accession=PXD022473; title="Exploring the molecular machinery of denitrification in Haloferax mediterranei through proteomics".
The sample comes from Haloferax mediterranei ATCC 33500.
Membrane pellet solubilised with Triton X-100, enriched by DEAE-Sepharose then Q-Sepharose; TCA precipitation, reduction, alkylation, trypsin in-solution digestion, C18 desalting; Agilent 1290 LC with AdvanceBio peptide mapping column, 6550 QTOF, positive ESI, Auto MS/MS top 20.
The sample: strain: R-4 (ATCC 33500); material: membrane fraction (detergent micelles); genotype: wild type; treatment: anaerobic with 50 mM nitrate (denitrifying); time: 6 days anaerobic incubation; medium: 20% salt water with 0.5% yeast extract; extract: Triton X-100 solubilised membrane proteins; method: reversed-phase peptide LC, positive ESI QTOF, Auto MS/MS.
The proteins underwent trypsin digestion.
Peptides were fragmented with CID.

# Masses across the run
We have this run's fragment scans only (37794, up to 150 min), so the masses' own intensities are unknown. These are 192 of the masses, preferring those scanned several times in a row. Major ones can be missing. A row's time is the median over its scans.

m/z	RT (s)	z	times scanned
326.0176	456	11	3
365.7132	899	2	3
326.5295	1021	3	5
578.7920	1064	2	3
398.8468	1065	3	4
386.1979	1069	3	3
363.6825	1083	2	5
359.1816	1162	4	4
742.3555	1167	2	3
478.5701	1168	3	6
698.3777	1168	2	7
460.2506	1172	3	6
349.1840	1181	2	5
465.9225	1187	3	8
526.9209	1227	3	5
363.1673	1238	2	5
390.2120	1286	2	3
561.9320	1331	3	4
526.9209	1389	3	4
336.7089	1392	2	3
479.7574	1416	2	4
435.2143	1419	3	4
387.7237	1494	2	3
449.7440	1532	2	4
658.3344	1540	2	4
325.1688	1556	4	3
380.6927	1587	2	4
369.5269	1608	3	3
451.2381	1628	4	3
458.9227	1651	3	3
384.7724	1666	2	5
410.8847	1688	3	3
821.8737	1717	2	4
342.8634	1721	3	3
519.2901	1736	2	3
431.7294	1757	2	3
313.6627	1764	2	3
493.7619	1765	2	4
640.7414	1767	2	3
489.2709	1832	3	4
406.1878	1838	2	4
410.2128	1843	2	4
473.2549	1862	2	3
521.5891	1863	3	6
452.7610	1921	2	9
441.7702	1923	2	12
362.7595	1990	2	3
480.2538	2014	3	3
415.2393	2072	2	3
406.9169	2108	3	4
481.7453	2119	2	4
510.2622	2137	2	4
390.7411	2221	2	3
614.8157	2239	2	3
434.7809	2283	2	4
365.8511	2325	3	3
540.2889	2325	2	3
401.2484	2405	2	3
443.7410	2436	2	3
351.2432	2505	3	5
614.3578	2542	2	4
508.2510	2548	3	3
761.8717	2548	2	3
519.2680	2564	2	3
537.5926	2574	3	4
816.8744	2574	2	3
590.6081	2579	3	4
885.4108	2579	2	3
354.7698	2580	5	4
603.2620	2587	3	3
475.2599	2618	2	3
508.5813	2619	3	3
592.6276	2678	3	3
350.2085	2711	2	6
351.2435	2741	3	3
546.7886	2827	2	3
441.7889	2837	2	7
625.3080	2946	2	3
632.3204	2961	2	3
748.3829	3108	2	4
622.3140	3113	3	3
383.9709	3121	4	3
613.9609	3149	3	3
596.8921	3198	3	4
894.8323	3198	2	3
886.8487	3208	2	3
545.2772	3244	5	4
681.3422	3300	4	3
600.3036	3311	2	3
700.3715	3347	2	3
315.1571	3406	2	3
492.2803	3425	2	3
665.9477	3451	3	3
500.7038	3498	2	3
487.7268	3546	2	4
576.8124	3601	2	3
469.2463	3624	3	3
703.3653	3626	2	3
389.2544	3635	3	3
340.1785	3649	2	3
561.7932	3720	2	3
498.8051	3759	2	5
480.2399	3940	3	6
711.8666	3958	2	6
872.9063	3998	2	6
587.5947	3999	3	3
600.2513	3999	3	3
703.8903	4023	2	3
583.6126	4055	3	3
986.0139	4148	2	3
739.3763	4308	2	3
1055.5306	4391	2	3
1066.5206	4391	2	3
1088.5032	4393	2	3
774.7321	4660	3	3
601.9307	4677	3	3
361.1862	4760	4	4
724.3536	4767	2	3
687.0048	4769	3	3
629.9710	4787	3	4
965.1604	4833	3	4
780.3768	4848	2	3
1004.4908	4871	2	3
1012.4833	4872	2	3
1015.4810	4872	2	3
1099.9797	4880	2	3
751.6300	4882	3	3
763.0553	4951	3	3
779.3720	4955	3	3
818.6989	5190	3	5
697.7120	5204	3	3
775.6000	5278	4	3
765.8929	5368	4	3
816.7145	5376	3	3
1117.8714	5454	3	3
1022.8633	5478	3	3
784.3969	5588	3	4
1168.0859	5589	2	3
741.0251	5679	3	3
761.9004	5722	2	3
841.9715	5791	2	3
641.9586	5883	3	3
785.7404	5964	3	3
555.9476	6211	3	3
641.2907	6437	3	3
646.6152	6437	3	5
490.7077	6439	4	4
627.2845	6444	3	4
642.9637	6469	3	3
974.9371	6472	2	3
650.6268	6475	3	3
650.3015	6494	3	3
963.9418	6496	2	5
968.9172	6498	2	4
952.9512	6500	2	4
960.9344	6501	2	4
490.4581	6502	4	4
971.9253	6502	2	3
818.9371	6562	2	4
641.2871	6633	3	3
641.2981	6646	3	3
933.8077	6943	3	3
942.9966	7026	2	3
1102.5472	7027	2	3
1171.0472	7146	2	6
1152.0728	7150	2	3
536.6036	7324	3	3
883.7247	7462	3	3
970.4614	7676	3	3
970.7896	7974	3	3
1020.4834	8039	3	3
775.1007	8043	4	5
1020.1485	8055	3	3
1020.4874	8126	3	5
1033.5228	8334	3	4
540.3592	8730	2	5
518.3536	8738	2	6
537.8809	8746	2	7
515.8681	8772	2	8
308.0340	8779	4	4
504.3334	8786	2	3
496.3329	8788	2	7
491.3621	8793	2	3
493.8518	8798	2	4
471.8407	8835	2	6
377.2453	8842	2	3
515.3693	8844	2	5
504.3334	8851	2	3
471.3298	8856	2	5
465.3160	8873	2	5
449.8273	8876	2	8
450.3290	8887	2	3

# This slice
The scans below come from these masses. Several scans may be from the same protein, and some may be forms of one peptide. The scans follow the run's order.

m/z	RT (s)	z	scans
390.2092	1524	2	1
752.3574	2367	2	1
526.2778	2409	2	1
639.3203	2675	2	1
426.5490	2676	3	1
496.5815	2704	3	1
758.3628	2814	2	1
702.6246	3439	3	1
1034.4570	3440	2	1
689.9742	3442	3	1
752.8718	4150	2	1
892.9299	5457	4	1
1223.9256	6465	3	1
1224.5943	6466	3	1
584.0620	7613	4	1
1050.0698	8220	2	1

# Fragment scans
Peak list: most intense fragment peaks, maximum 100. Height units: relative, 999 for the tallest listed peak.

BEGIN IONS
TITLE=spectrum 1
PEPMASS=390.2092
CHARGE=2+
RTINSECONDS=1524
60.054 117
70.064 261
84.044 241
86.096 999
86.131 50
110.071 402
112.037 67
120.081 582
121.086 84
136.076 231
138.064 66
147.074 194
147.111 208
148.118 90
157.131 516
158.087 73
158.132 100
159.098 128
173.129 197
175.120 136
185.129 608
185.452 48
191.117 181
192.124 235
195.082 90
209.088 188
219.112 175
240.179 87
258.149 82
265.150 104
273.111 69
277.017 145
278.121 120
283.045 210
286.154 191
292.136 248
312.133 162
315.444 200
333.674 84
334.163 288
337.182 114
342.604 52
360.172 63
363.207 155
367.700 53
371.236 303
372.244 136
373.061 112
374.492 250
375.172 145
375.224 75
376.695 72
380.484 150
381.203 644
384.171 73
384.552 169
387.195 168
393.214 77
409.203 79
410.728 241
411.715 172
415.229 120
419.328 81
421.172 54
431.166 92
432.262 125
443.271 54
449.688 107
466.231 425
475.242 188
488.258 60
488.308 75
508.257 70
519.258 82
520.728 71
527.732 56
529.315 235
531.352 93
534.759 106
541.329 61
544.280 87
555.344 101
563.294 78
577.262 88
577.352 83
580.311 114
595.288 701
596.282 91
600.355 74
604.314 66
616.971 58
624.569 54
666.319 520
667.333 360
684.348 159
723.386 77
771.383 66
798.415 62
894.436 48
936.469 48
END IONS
Peak annotations: y1 +R at 175.120, y4 +DFA at 508.257, y5 +S at 595.288, y6 +A at 666.319, b2 +LA at 185.129, b4 +SD at 387.195, y5-H2O at 577.262, a2 at 157.131, p-H2O++ at 381.203, ASDF internal at 421.172, L/I immonium at 86.096, F immonium at 120.081, F immonium isotope at 121.086
ID: LASDFAR
Match confidence: 65%

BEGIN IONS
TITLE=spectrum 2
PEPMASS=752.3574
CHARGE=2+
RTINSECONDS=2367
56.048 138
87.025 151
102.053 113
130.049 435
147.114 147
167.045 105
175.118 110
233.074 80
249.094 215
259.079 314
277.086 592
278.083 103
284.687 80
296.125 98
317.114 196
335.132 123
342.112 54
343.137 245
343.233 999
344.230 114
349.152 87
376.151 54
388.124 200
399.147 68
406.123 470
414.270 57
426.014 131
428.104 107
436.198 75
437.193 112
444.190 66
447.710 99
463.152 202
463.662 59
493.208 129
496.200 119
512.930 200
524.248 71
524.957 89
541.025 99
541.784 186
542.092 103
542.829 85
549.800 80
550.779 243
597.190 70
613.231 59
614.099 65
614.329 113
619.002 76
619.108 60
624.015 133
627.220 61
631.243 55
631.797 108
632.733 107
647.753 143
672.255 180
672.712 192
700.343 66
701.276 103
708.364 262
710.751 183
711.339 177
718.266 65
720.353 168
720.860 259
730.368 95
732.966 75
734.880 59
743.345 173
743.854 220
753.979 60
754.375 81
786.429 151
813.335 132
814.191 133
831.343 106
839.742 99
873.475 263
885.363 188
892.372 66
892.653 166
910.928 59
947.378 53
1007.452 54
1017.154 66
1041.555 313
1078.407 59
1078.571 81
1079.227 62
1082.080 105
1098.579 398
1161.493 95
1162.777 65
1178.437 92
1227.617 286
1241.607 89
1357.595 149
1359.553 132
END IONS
Peak annotations: y1 +K at 147.114, y3 +PV at 343.233, y4 +A at 414.270, y8 at 786.429, y9 +S at 873.475, y11 +PA at 1041.555, y12 +G at 1098.579, y12++ at 549.800, y13 +E at 1227.617, b2 +M(+15.99)E at 277.086, b3 +E at 406.123, b4 +G at 463.152, b6 +PA at 631.243, b7 +S at 718.266, b8 +L at 831.343, b12 at 1161.493, b14 +PV at 1357.595, b2-H2O at 259.079, b3-H2O at 388.124, b5-CH4SO at 496.200, b6-H2O at 613.231, b8-H2O at 813.335, a2 at 249.094, p-CH4SO++ at 720.353, p-H2O++ at 743.345, p-NH3++ at 743.854, p-CH4SO++ isotope at 720.860
ID: M(+15.99)EEGPASLDSGAPVK
Match confidence: 99%

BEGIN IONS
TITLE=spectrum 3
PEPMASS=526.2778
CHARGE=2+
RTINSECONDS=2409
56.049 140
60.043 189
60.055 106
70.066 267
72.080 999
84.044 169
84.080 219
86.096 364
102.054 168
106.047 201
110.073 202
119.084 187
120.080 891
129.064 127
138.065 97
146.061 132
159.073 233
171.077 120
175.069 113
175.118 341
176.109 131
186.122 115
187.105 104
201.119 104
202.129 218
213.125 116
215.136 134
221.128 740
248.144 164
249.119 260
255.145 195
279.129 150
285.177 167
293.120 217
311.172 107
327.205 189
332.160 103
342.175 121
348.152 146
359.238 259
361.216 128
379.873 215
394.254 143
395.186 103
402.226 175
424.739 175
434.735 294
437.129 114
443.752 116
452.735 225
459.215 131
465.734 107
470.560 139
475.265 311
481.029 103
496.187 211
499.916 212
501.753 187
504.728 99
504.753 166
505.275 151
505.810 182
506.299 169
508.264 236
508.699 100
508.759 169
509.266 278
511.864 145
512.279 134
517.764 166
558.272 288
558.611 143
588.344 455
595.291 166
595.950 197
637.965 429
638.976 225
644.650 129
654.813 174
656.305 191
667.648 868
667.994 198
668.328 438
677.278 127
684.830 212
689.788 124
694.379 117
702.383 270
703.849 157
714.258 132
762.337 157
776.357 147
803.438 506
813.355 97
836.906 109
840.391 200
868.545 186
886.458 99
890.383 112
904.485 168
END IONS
Peak annotations: y1 +R at 175.118, y3 +VS at 361.216, y4 +N at 475.265, y5 +L at 588.344, y6 +N at 702.383, y7 +T at 803.438, y7++ at 402.226, y8 +T at 904.485, b2 +FT at 249.119, y8-H2O at 886.458, b3-H2O at 332.160, a2 at 221.128, p-NH3++ at 517.764, NLN internal at 342.175, S immonium at 60.043, V immonium at 72.080, L/I immonium at 86.096, F immonium at 120.080
ID: FTTNLNVSR
Match confidence: 99%

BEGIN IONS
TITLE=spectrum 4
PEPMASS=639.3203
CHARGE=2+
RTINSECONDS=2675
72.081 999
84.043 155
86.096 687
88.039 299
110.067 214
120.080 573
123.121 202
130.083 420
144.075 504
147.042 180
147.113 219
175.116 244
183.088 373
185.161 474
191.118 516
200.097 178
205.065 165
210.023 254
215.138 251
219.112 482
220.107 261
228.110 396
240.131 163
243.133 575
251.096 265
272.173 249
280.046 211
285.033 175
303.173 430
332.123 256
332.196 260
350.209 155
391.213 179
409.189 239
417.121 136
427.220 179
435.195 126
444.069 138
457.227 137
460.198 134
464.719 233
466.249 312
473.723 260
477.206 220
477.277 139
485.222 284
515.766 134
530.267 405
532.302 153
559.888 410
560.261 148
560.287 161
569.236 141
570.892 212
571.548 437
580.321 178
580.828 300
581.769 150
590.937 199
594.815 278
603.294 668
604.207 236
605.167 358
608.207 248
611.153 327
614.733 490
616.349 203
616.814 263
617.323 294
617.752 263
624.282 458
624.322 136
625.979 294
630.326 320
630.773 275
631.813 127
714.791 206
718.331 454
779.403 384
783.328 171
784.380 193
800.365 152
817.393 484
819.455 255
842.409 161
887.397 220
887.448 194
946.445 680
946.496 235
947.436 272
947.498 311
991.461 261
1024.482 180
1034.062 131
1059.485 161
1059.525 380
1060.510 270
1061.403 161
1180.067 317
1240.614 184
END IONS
Peak annotations: y1 +R at 175.116, y2 +Q at 303.173, y3 +Y at 466.249, y4 +H at 603.294, y5 +D at 718.331, y6 +V at 817.393, y7 +E at 946.445, y7++ at 473.723, y8 +L at 1059.525, y8++ at 530.267, b2 +AF at 219.112, b3 +L at 332.196, y6-NH3 at 800.365, y7-H2O++ at 464.719, a2 at 191.118, LEVD internal at 457.227, V immonium at 72.081, E-H2O immonium at 84.043, L/I immonium at 86.096, D immonium at 88.039, F immonium at 120.080
ID: AFLEVDHYQR
Match confidence: 99%

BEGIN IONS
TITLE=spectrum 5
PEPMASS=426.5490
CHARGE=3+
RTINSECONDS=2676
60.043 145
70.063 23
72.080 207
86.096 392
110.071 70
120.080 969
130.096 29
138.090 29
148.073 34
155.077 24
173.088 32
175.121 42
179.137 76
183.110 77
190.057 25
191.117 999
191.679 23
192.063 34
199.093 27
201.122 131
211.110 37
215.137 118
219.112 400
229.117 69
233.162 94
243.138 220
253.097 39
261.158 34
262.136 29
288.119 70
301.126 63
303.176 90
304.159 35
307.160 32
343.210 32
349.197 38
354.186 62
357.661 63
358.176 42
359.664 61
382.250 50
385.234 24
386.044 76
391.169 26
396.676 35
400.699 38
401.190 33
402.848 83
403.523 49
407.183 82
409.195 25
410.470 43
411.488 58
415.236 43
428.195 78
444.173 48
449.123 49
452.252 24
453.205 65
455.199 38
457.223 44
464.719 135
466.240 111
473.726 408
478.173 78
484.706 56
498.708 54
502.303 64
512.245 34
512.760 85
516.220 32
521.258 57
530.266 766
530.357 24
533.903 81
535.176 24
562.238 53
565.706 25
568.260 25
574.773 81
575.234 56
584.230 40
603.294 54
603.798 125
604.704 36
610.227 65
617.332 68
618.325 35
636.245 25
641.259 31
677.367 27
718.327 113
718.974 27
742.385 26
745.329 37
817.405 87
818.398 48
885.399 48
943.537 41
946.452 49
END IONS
Same neutral mass as scan 4, in a different charge state and at about the same time. Recurring here: scan 4's y2, y3, y4, y5, y6, y7, y7++ and y8++.
Peak annotations: y1 +R at 175.121, y2 +Q at 303.176, y3 +Y at 466.240, y4 +H at 603.294, y5 +D at 718.327, y5++ at 359.664, y6 +V at 817.405, y6++ at 409.195, y7 +E at 946.452, y7++ at 473.726, y8++ +L at 530.266, y9++ +F at 603.798, b2 +AF at 219.112, y7-H2O++ at 464.719, y8-H2O++ at 521.258, a2 at 191.117, EV-CO internal at 201.122, EV internal at 229.117, FL-CO internal at 233.162, FL internal at 261.158, V immonium at 72.080, L/I immonium at 86.096, H immonium at 110.071, F immonium at 120.080
ID: AFLEVDHYQR
Match confidence: 99%

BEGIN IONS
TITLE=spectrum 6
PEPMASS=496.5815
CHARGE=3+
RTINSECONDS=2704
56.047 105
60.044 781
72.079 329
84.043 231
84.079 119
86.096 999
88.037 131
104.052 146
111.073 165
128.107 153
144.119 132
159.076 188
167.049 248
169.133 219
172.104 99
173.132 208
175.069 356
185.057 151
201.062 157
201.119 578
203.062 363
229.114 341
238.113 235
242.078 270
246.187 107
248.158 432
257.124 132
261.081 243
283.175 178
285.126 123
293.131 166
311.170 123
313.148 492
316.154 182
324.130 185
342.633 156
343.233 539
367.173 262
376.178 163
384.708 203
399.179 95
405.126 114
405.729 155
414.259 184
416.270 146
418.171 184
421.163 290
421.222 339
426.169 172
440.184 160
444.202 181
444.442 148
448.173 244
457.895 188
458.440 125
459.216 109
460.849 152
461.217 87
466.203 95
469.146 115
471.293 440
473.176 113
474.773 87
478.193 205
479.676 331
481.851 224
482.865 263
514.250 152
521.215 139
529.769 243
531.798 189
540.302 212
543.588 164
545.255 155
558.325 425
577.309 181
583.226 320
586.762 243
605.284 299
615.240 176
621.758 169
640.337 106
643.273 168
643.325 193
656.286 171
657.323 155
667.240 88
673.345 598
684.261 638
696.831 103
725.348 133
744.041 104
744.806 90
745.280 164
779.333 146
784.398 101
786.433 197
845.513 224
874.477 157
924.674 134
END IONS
Peak annotations: y3 +PVK at 343.233, y5 +GA at 471.293, y6 +S at 558.325, y7 +D at 673.345, y8 +L at 786.433, b6 at 615.240, b7-H2O at 684.261, GPAS internal at 313.148, S immonium at 60.044, V immonium at 72.079, E-H2O immonium at 84.043, K-NH3 immonium at 84.079, L/I immonium at 86.096, M immonium at 104.052
ID: MEEGPASLDSGAPVK
Match confidence: 90%

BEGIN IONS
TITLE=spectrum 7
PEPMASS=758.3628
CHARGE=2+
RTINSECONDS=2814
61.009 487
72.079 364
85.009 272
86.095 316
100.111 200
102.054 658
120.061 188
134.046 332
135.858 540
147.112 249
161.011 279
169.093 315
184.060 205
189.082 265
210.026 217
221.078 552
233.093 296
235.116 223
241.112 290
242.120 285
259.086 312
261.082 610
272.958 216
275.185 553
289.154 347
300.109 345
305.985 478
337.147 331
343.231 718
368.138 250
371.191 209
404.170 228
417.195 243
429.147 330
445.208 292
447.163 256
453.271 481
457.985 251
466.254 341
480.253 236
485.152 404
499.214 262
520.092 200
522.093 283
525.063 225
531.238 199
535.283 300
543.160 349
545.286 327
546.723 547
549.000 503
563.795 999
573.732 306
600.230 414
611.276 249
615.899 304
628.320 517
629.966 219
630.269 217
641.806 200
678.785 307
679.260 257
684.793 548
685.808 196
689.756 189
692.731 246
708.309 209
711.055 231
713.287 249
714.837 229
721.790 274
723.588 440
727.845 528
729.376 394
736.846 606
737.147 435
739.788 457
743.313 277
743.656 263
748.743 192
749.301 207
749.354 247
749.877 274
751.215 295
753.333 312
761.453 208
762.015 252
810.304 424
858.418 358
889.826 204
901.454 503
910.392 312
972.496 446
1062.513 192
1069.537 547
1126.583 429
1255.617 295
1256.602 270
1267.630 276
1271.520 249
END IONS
Peak annotations: y1 +K at 147.112, y3 +PV at 343.231, y9 at 901.454, y10 +A at 972.496, y11 +P at 1069.537, y11++ at 535.283, y12 +G at 1126.583, y12++ at 563.795, y13 +E at 1255.617, y13++ at 628.320, b4-H2O at 429.147, a2 at 233.093, p-H2O++ at 749.354, V immonium at 72.079, L/I immonium at 86.095, E immonium at 102.054
ID: MEEGPAS(+27.99)LDSGAPVK
Match confidence: 45%
Could also be: MEEGPASLDS(+27.99)GAPVK 45%

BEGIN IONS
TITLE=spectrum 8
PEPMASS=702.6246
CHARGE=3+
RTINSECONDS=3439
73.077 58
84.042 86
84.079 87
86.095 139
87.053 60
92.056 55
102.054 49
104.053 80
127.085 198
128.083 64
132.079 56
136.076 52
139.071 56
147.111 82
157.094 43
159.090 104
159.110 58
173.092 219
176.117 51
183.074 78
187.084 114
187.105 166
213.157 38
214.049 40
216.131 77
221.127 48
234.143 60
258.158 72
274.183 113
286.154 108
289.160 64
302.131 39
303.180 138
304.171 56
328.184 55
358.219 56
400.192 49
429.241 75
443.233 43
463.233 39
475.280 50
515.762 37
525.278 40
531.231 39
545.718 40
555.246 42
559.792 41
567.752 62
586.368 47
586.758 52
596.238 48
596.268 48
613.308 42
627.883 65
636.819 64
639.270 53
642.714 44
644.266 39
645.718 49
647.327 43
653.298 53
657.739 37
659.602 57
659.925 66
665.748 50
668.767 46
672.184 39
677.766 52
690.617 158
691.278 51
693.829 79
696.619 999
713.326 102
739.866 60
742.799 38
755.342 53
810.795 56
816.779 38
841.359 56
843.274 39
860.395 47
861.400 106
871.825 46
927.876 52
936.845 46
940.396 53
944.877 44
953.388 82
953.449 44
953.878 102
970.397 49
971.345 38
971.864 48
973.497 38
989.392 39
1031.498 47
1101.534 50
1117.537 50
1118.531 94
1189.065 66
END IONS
Peak annotations: y1 +K at 147.111, y2 +S at 234.143, y5 +AGI at 475.280, y7 +GD at 647.327, y10++ +FE(+37.95)E at 545.718, y11++ +T at 596.238, y12++ +Y at 677.766, y17++ at 953.388, y18+++ +A at 659.602, y2-H2O at 216.131, y12-H2O++ at 668.767, y17-NH3++ at 944.877, b2-H2O at 183.074, a1 at 102.054, a2 at 173.092, p-H2O+++ at 696.619, K-NH3 immonium at 84.079, L/I immonium at 86.095, Y immonium at 136.076
ID: EAGTTYEYTFEEGDAGISK with a calcium ion in place of two protons (+37.947 Da); the site is not settled
Match confidence: 40%

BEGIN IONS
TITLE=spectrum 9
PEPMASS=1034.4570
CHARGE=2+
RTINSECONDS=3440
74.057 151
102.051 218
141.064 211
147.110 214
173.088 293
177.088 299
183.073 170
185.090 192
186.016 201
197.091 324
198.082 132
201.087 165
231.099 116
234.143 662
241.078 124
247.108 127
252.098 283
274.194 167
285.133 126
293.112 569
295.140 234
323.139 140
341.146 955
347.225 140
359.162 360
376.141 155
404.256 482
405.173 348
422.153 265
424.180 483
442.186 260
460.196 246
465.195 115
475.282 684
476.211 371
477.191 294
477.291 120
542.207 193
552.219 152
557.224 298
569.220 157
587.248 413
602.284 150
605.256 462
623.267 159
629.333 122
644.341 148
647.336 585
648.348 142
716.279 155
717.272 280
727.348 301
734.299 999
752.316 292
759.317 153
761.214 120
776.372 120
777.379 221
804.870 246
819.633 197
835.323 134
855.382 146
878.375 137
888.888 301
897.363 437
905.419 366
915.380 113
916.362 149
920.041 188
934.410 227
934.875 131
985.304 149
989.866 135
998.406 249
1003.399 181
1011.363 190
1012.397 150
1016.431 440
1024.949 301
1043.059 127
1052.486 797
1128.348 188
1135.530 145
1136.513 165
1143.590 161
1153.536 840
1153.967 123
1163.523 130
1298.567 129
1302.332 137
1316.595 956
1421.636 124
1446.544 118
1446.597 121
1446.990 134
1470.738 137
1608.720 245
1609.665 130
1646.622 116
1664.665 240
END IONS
Peak annotations: y2 +SK at 234.143, y3 +I at 347.225, y4 +G at 404.256, y5 +A at 475.282, y7 +GD at 647.336, y8 +E at 776.372, y9 +E at 905.419, y10 +F at 1052.486, y11 +T at 1153.536, y12 +Y at 1316.595, y14 +YE at 1608.720, y14++ at 804.870, y15++ +T at 855.382, y17++ +GT at 934.410, b2 +EA at 201.087, b4 +GT at 359.162, b5 +T at 460.196, b6 +Y at 623.267, b7 +E at 752.316, b8 +Y at 915.380, b9 +T at 1016.431, b15 at 1664.665, y7-H2O at 629.333, y11-H2O at 1135.530, y11-NH3 at 1136.513, y12-H2O at 1298.567, b2-H2O at 183.073, b4-H2O at 341.146, b5-H2O at 442.186, b6-H2O at 605.256, b7-H2O at 734.299, b8-H2O at 897.363, b9-H2O at 998.406, b15-H2O at 1646.622, YE internal at 293.112, TYEY internal at 557.224
ID: EAGTTYEYTFEEGDAGISK
Match confidence: 99%

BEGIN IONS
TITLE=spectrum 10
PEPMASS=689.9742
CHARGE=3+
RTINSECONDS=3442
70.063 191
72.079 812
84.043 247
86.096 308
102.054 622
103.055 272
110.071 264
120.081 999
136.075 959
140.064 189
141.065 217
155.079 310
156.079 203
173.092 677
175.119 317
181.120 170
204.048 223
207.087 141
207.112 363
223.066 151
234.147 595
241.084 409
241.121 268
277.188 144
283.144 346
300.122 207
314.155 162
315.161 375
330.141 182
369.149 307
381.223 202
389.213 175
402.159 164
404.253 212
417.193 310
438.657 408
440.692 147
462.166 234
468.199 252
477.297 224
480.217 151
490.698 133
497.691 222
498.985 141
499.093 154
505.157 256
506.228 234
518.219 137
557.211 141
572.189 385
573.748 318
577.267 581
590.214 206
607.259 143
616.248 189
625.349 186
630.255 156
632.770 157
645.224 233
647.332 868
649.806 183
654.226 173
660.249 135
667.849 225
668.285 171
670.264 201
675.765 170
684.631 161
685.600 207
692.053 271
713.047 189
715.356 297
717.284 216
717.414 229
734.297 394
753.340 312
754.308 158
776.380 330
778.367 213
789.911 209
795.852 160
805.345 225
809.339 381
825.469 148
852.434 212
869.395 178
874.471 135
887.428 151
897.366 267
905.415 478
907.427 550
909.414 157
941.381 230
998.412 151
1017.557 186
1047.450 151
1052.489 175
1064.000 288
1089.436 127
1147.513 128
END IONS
Same neutral mass as scan 9, in a different charge state and at about the same time. Recurring here: scan 9's y2, y4, y7, y8, y9 and y10.
Peak annotations: y2 +SK at 234.147, y4 +GI at 404.253, y7 +GDA at 647.332, y8 +E at 776.380, y9 +E at 905.415, y10 +F at 1052.489, y11++ +T at 577.267, y7-H2O++ at 315.161, y9-H2O at 887.428, y12-H2O++ at 649.806, y14-H2O++ at 795.852, b7-H2O at 734.297, b8-H2O at 897.366, b9-H2O at 998.412, a1 at 102.054, a2 at 173.092, E-H2O immonium at 84.043, L/I immonium at 86.096, F immonium at 120.081, Y immonium at 136.075
ID: EAGTTYEYTFEEGDAGISK
Match confidence: 90%

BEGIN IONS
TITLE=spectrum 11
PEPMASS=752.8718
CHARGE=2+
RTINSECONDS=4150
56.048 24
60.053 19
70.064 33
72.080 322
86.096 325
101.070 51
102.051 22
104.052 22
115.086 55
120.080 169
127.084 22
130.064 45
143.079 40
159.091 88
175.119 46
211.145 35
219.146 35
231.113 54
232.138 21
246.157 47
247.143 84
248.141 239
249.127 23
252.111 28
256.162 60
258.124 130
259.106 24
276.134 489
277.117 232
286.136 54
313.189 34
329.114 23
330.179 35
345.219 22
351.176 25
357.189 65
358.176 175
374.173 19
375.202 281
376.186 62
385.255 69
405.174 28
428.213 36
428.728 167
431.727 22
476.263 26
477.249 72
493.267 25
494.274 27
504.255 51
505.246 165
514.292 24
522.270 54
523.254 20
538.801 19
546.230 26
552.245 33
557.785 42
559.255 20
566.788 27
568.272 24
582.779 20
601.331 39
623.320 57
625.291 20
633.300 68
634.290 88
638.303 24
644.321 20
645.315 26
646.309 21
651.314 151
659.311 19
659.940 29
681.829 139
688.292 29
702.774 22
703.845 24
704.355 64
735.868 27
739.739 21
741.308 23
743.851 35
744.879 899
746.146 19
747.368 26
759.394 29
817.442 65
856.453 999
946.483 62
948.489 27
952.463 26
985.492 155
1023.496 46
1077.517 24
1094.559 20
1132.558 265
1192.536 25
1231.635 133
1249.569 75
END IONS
Peak annotations: y1 +R at 175.119, y2 +A at 246.157, y6 at 704.355, y7 +L at 817.442, y8 +E at 946.483, y9 +M at 1077.517, y10 +D at 1192.536, y11 +G at 1249.569, y11++ at 625.291, y12++ +L at 681.829, b2 +AA at 143.079, b3 +L at 256.162, b4 +G at 313.189, b5 +D at 428.213, b6 +M at 559.255, b7 +E at 688.292, a2 at 115.086, p-H2O++ at 743.851, L/I immonium at 86.096, M immonium at 104.052
ID: AALGDMELDETLAR
Match confidence: 90%

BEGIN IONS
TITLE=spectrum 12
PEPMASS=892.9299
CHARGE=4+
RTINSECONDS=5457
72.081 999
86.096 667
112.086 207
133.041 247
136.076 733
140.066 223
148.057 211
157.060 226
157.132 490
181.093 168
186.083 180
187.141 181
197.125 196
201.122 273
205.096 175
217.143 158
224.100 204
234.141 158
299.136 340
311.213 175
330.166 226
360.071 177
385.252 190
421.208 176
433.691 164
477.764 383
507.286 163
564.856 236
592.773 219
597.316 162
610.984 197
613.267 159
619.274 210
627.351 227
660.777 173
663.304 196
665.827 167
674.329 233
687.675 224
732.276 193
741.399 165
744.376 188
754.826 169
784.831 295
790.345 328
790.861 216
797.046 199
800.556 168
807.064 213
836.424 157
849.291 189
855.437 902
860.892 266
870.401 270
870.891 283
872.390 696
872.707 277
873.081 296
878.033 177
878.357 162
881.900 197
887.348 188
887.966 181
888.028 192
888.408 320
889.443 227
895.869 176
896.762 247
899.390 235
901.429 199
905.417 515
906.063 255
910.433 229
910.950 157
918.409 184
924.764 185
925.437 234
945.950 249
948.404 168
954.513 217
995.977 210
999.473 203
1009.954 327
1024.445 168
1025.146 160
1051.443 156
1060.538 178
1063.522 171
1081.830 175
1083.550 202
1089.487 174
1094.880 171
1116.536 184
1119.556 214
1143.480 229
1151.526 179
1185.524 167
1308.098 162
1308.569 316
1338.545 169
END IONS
Peak annotations: y3 +LPR at 385.252, y6 +GAN at 627.351, y8 +GG at 741.399, y10 +GG at 855.437, y11 +V at 954.513, y11++ at 477.764, y12 +E at 1083.550, y19++ at 860.892, y20++ +V at 910.433, y21++ +A at 945.950, b11 at 1338.545, b13++ +LG at 754.826, b14++ +A at 790.345, b22++ at 1143.480, b25++ +TVE at 1308.098, y20-H2O++ at 901.429, b11-H2O++ at 660.777, b23-NH3++ at 1185.524, a2 at 299.136, p-H2O++++ at 888.408, TVE internal at 330.166, V immonium at 72.081, L/I immonium at 86.096, R-NH3 immonium at 112.086, C(cam) immonium at 133.041, Y immonium at 136.076
ID: YYC(+57.02)SPHQTLGMLGAVAVGGDVATVEVGGGGGANLPR with a potassium ion in place of a proton (+37.956 Da) (unlocalised)
Match confidence: 40%

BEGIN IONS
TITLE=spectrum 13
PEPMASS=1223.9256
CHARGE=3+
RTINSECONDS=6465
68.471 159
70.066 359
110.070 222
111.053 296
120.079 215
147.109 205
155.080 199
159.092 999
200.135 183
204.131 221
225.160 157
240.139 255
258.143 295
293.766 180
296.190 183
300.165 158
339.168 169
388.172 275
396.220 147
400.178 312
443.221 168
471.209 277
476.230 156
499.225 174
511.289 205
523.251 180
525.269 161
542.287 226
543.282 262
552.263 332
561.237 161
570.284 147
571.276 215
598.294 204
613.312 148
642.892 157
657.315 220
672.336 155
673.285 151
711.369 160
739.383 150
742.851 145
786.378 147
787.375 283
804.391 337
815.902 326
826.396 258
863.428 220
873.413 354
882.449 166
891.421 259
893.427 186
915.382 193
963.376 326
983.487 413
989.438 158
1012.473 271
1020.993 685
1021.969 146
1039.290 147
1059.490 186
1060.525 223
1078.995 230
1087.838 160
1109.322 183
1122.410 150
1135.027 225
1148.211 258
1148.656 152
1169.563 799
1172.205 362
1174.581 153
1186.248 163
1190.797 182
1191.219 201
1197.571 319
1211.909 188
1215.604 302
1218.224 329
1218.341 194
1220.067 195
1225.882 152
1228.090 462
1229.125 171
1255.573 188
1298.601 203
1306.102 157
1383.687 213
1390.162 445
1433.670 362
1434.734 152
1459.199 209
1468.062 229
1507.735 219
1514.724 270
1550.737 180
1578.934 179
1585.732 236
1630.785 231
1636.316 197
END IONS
Peak annotations: y4 at 511.289, y9 at 882.449, y10 +T at 983.487, y11 +W at 1169.563, y12 +E at 1298.601, y13++ +W at 742.851, y14 +T at 1585.732, y16++ +TV at 893.427, y19++ +PGT at 1020.993, y21++ +ID at 1135.027, y22++ +W at 1228.090, y26++ at 1390.162, y27++ +S at 1433.670, y29++ +SF at 1550.737, y33+++ at 1148.211, b5 at 400.178, b7 +GL at 570.284, b8 +S at 657.315, b9 +F at 804.391, b10 +S at 891.421, b12 +PA at 1059.490, b14 +GV at 1215.604, y19-NH3++ at 1012.473, b9-H2O at 786.378, b10-H2O at 873.413, b14-H2O at 1197.571, b15-H2O at 1383.687, a3 at 200.135, a7 at 542.287, a10 at 863.428, PG internal at 155.080, GLS internal at 258.143, P immonium at 70.066, H immonium at 110.070, F immonium at 120.079, W immonium at 159.092
ID: VGAGDGLSFSPAGVWIDPGTTVTWEWTGEGGAHNIK
Match confidence: 90%

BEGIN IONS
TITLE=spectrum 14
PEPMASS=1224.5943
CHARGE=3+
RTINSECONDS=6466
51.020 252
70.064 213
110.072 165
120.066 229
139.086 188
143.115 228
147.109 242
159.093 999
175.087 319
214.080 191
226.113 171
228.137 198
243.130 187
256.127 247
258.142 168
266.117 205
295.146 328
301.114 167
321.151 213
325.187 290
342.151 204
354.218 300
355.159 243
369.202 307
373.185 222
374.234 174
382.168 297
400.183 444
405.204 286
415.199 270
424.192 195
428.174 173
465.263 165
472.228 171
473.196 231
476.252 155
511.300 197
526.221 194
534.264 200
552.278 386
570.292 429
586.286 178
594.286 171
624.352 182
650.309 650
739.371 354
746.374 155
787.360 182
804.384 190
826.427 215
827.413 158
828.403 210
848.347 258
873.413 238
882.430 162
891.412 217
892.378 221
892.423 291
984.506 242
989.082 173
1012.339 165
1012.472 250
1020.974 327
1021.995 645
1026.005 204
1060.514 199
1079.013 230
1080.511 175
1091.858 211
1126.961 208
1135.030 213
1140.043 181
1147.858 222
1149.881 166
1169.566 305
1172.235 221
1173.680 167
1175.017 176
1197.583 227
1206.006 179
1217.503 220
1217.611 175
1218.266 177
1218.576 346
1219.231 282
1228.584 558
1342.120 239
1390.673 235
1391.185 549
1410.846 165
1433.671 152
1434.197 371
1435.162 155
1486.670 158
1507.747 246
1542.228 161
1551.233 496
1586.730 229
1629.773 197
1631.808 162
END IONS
Peak annotations: y1 +K at 147.109, y3 +NI at 374.234, y4 +H at 511.300, y9 at 882.430, y11 +WT at 1169.566, y19++ at 1020.974, y21++ +ID at 1135.030, y27++ at 1433.671, b3 +VGA at 228.137, b5 +GD at 400.183, b7 +GL at 570.292, b9 +SF at 804.384, b10 +S at 891.412, b17 at 1629.773, y19-NH3++ at 1012.472, y29-NH3++ at 1542.228, b2-H2O at 139.086, b5-H2O at 382.168, b7-H2O at 552.278, b10-H2O at 873.413, b14-H2O at 1197.583, p-NH3+++ at 1218.266, SPA internal at 256.127, GLS internal at 258.142, GAGD internal at 301.114, P immonium at 70.064, H immonium at 110.072, W immonium at 159.093, b10 isotope at 892.423
ID: VGAGDGLSFSPAGVWIDPGTTVTWEWTGEGGAHNIK with an M+2 precursor
Match confidence: 90%

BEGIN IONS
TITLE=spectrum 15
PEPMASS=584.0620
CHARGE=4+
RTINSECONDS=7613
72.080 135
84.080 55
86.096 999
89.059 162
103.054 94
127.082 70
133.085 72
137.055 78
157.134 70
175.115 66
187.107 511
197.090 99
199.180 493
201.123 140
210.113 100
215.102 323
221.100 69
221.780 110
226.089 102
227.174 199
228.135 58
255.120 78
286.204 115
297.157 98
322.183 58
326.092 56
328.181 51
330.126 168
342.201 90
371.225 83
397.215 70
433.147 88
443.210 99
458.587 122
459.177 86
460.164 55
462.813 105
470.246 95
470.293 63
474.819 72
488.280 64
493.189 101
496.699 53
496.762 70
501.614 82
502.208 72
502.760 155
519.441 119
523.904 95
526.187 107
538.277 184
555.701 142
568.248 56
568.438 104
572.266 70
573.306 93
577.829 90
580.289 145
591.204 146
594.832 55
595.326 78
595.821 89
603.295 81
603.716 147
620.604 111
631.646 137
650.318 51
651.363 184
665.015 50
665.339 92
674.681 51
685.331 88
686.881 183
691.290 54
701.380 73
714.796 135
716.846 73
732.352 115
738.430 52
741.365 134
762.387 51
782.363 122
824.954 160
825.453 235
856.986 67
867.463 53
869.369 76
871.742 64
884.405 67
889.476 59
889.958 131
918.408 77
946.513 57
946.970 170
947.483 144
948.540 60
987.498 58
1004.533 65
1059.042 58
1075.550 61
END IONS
Peak annotations: y1 +R at 175.115, y6 at 738.430, y7 +E at 867.463, y8 +H at 1004.533, y8++ at 502.760, y9 +A at 1075.550, y9++ at 538.277, y10++ +L at 594.832, y11++ +L at 651.363, y12++ +A at 686.881, y14++ +FE at 824.954, y15++ +E at 889.476, y16++ +D at 946.970, y16+++ at 631.646, b2 +LL at 227.174, b3 +D at 342.201, b6 +VDE at 685.331, y8-NH3 at 987.498, a2 at 199.180, LAH internal at 322.183, DVD internal at 330.126, LDVD internal at 443.210, V immonium at 72.080, L/I immonium at 86.096, y14++ isotope at 825.453
ID: LLDVDEFEALLAHELAHLER
Match confidence: 98%

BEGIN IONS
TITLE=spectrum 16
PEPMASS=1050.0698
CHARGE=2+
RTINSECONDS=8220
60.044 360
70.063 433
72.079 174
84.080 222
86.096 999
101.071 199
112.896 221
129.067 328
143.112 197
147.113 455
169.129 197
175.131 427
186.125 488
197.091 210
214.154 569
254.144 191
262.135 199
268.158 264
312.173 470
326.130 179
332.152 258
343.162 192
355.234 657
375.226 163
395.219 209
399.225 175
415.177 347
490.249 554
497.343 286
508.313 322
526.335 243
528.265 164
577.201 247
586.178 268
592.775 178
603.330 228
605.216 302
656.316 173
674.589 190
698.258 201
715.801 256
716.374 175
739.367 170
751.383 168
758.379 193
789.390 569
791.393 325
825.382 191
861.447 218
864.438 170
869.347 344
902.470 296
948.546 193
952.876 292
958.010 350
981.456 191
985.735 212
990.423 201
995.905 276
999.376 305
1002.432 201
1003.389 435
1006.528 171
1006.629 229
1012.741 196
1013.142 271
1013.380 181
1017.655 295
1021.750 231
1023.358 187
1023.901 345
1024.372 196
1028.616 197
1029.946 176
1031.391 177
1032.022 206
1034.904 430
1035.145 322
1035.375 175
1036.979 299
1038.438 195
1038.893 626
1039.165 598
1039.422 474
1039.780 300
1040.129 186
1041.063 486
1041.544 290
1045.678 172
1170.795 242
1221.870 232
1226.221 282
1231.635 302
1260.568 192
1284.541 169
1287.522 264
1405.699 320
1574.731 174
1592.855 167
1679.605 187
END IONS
Peak annotations: y1 +K at 147.113, y2 +D at 262.135, y3 +L at 375.226, y4 +D at 490.249, y5 +L at 603.330, y7 +GE at 789.390, y8 +L at 902.470, y11 +SEI at 1231.635, b3 +QLL at 355.234, y16-NH3++ at 864.438, b5-NH3 at 508.313, b15-NH3 at 1592.855, a1 at 101.071, a2 at 214.154, p-H2O++ at 1041.063, p-NH3++ at 1041.544, LGLD internal at 399.225, GELD internal at 415.177, S immonium at 60.044, K-NH3 immonium at 84.080, L/I immonium at 86.096
ID: QLLGLDDISEILGELDLDK
Match confidence: 99%

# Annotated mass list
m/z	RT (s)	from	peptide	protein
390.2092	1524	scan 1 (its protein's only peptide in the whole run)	LASDFAR (uncertain)	Uncharacterized protein (I3R4X1), if the peptide is right (rests on one peptide)
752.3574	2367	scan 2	M(+15.99)EEGPASLDSGAPVK	petE
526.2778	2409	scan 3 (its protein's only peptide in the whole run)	FTTNLNVSR	gly1 (rests on one peptide)
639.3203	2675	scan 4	AFLEVDHYQR	hflC
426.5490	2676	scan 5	AFLEVDHYQR	hflC
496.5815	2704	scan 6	MEEGPASLDSGAPVK	petE
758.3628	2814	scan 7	MEEGPAS(+27.99)LDSGAPVK (site uncertain)	petE
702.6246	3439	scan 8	EAGTTYEYTFEEGDAGISK and a calcium ion in place of two protons (+37.947 Da), position not fixed by the fragments (only a guess)	petE, if the peptide is right
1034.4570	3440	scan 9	EAGTTYEYTFEEGDAGISK	petE
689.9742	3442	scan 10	EAGTTYEYTFEEGDAGISK	petE
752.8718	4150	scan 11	AALGDMELDETLAR	hflC
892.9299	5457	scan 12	YYC(+57.02)SPHQTLGMLGAVAVGGDVATVEVGGGGGANLPR and a potassium ion in place of a proton (+37.956 Da), position not fixed by the fragments (only a guess)	petE, if the peptide is right
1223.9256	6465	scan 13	VGAGDGLSFSPAGVWIDPGTTVTWEWTGEGGAHNIK	petE
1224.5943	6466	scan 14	VGAGDGLSFSPAGVWIDPGTTVTWEWTGEGGAHNIK with an M+2 precursor	petE
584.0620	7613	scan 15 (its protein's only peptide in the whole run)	LLDVDEFEALLAHELAHLER	htpX3 (rests on one peptide)
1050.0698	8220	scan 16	QLLGLDDISEILGELDLDK	hflC

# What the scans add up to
- Scans 2, 6, 7, 9, 10, 13 and 14: 3 peptides of Halocyanin (petE, I3R2Q8). These scans cover residues 63-132 of its 205 residues. Scans 8 and 12 may belong here too.
- Scans 4, 5, 11 and 16: 3 peptides of Phosphoesterase (hflC, I3R0L7). These scans cover residues 156-165, 177-190 and 361-379 of its 405 residues.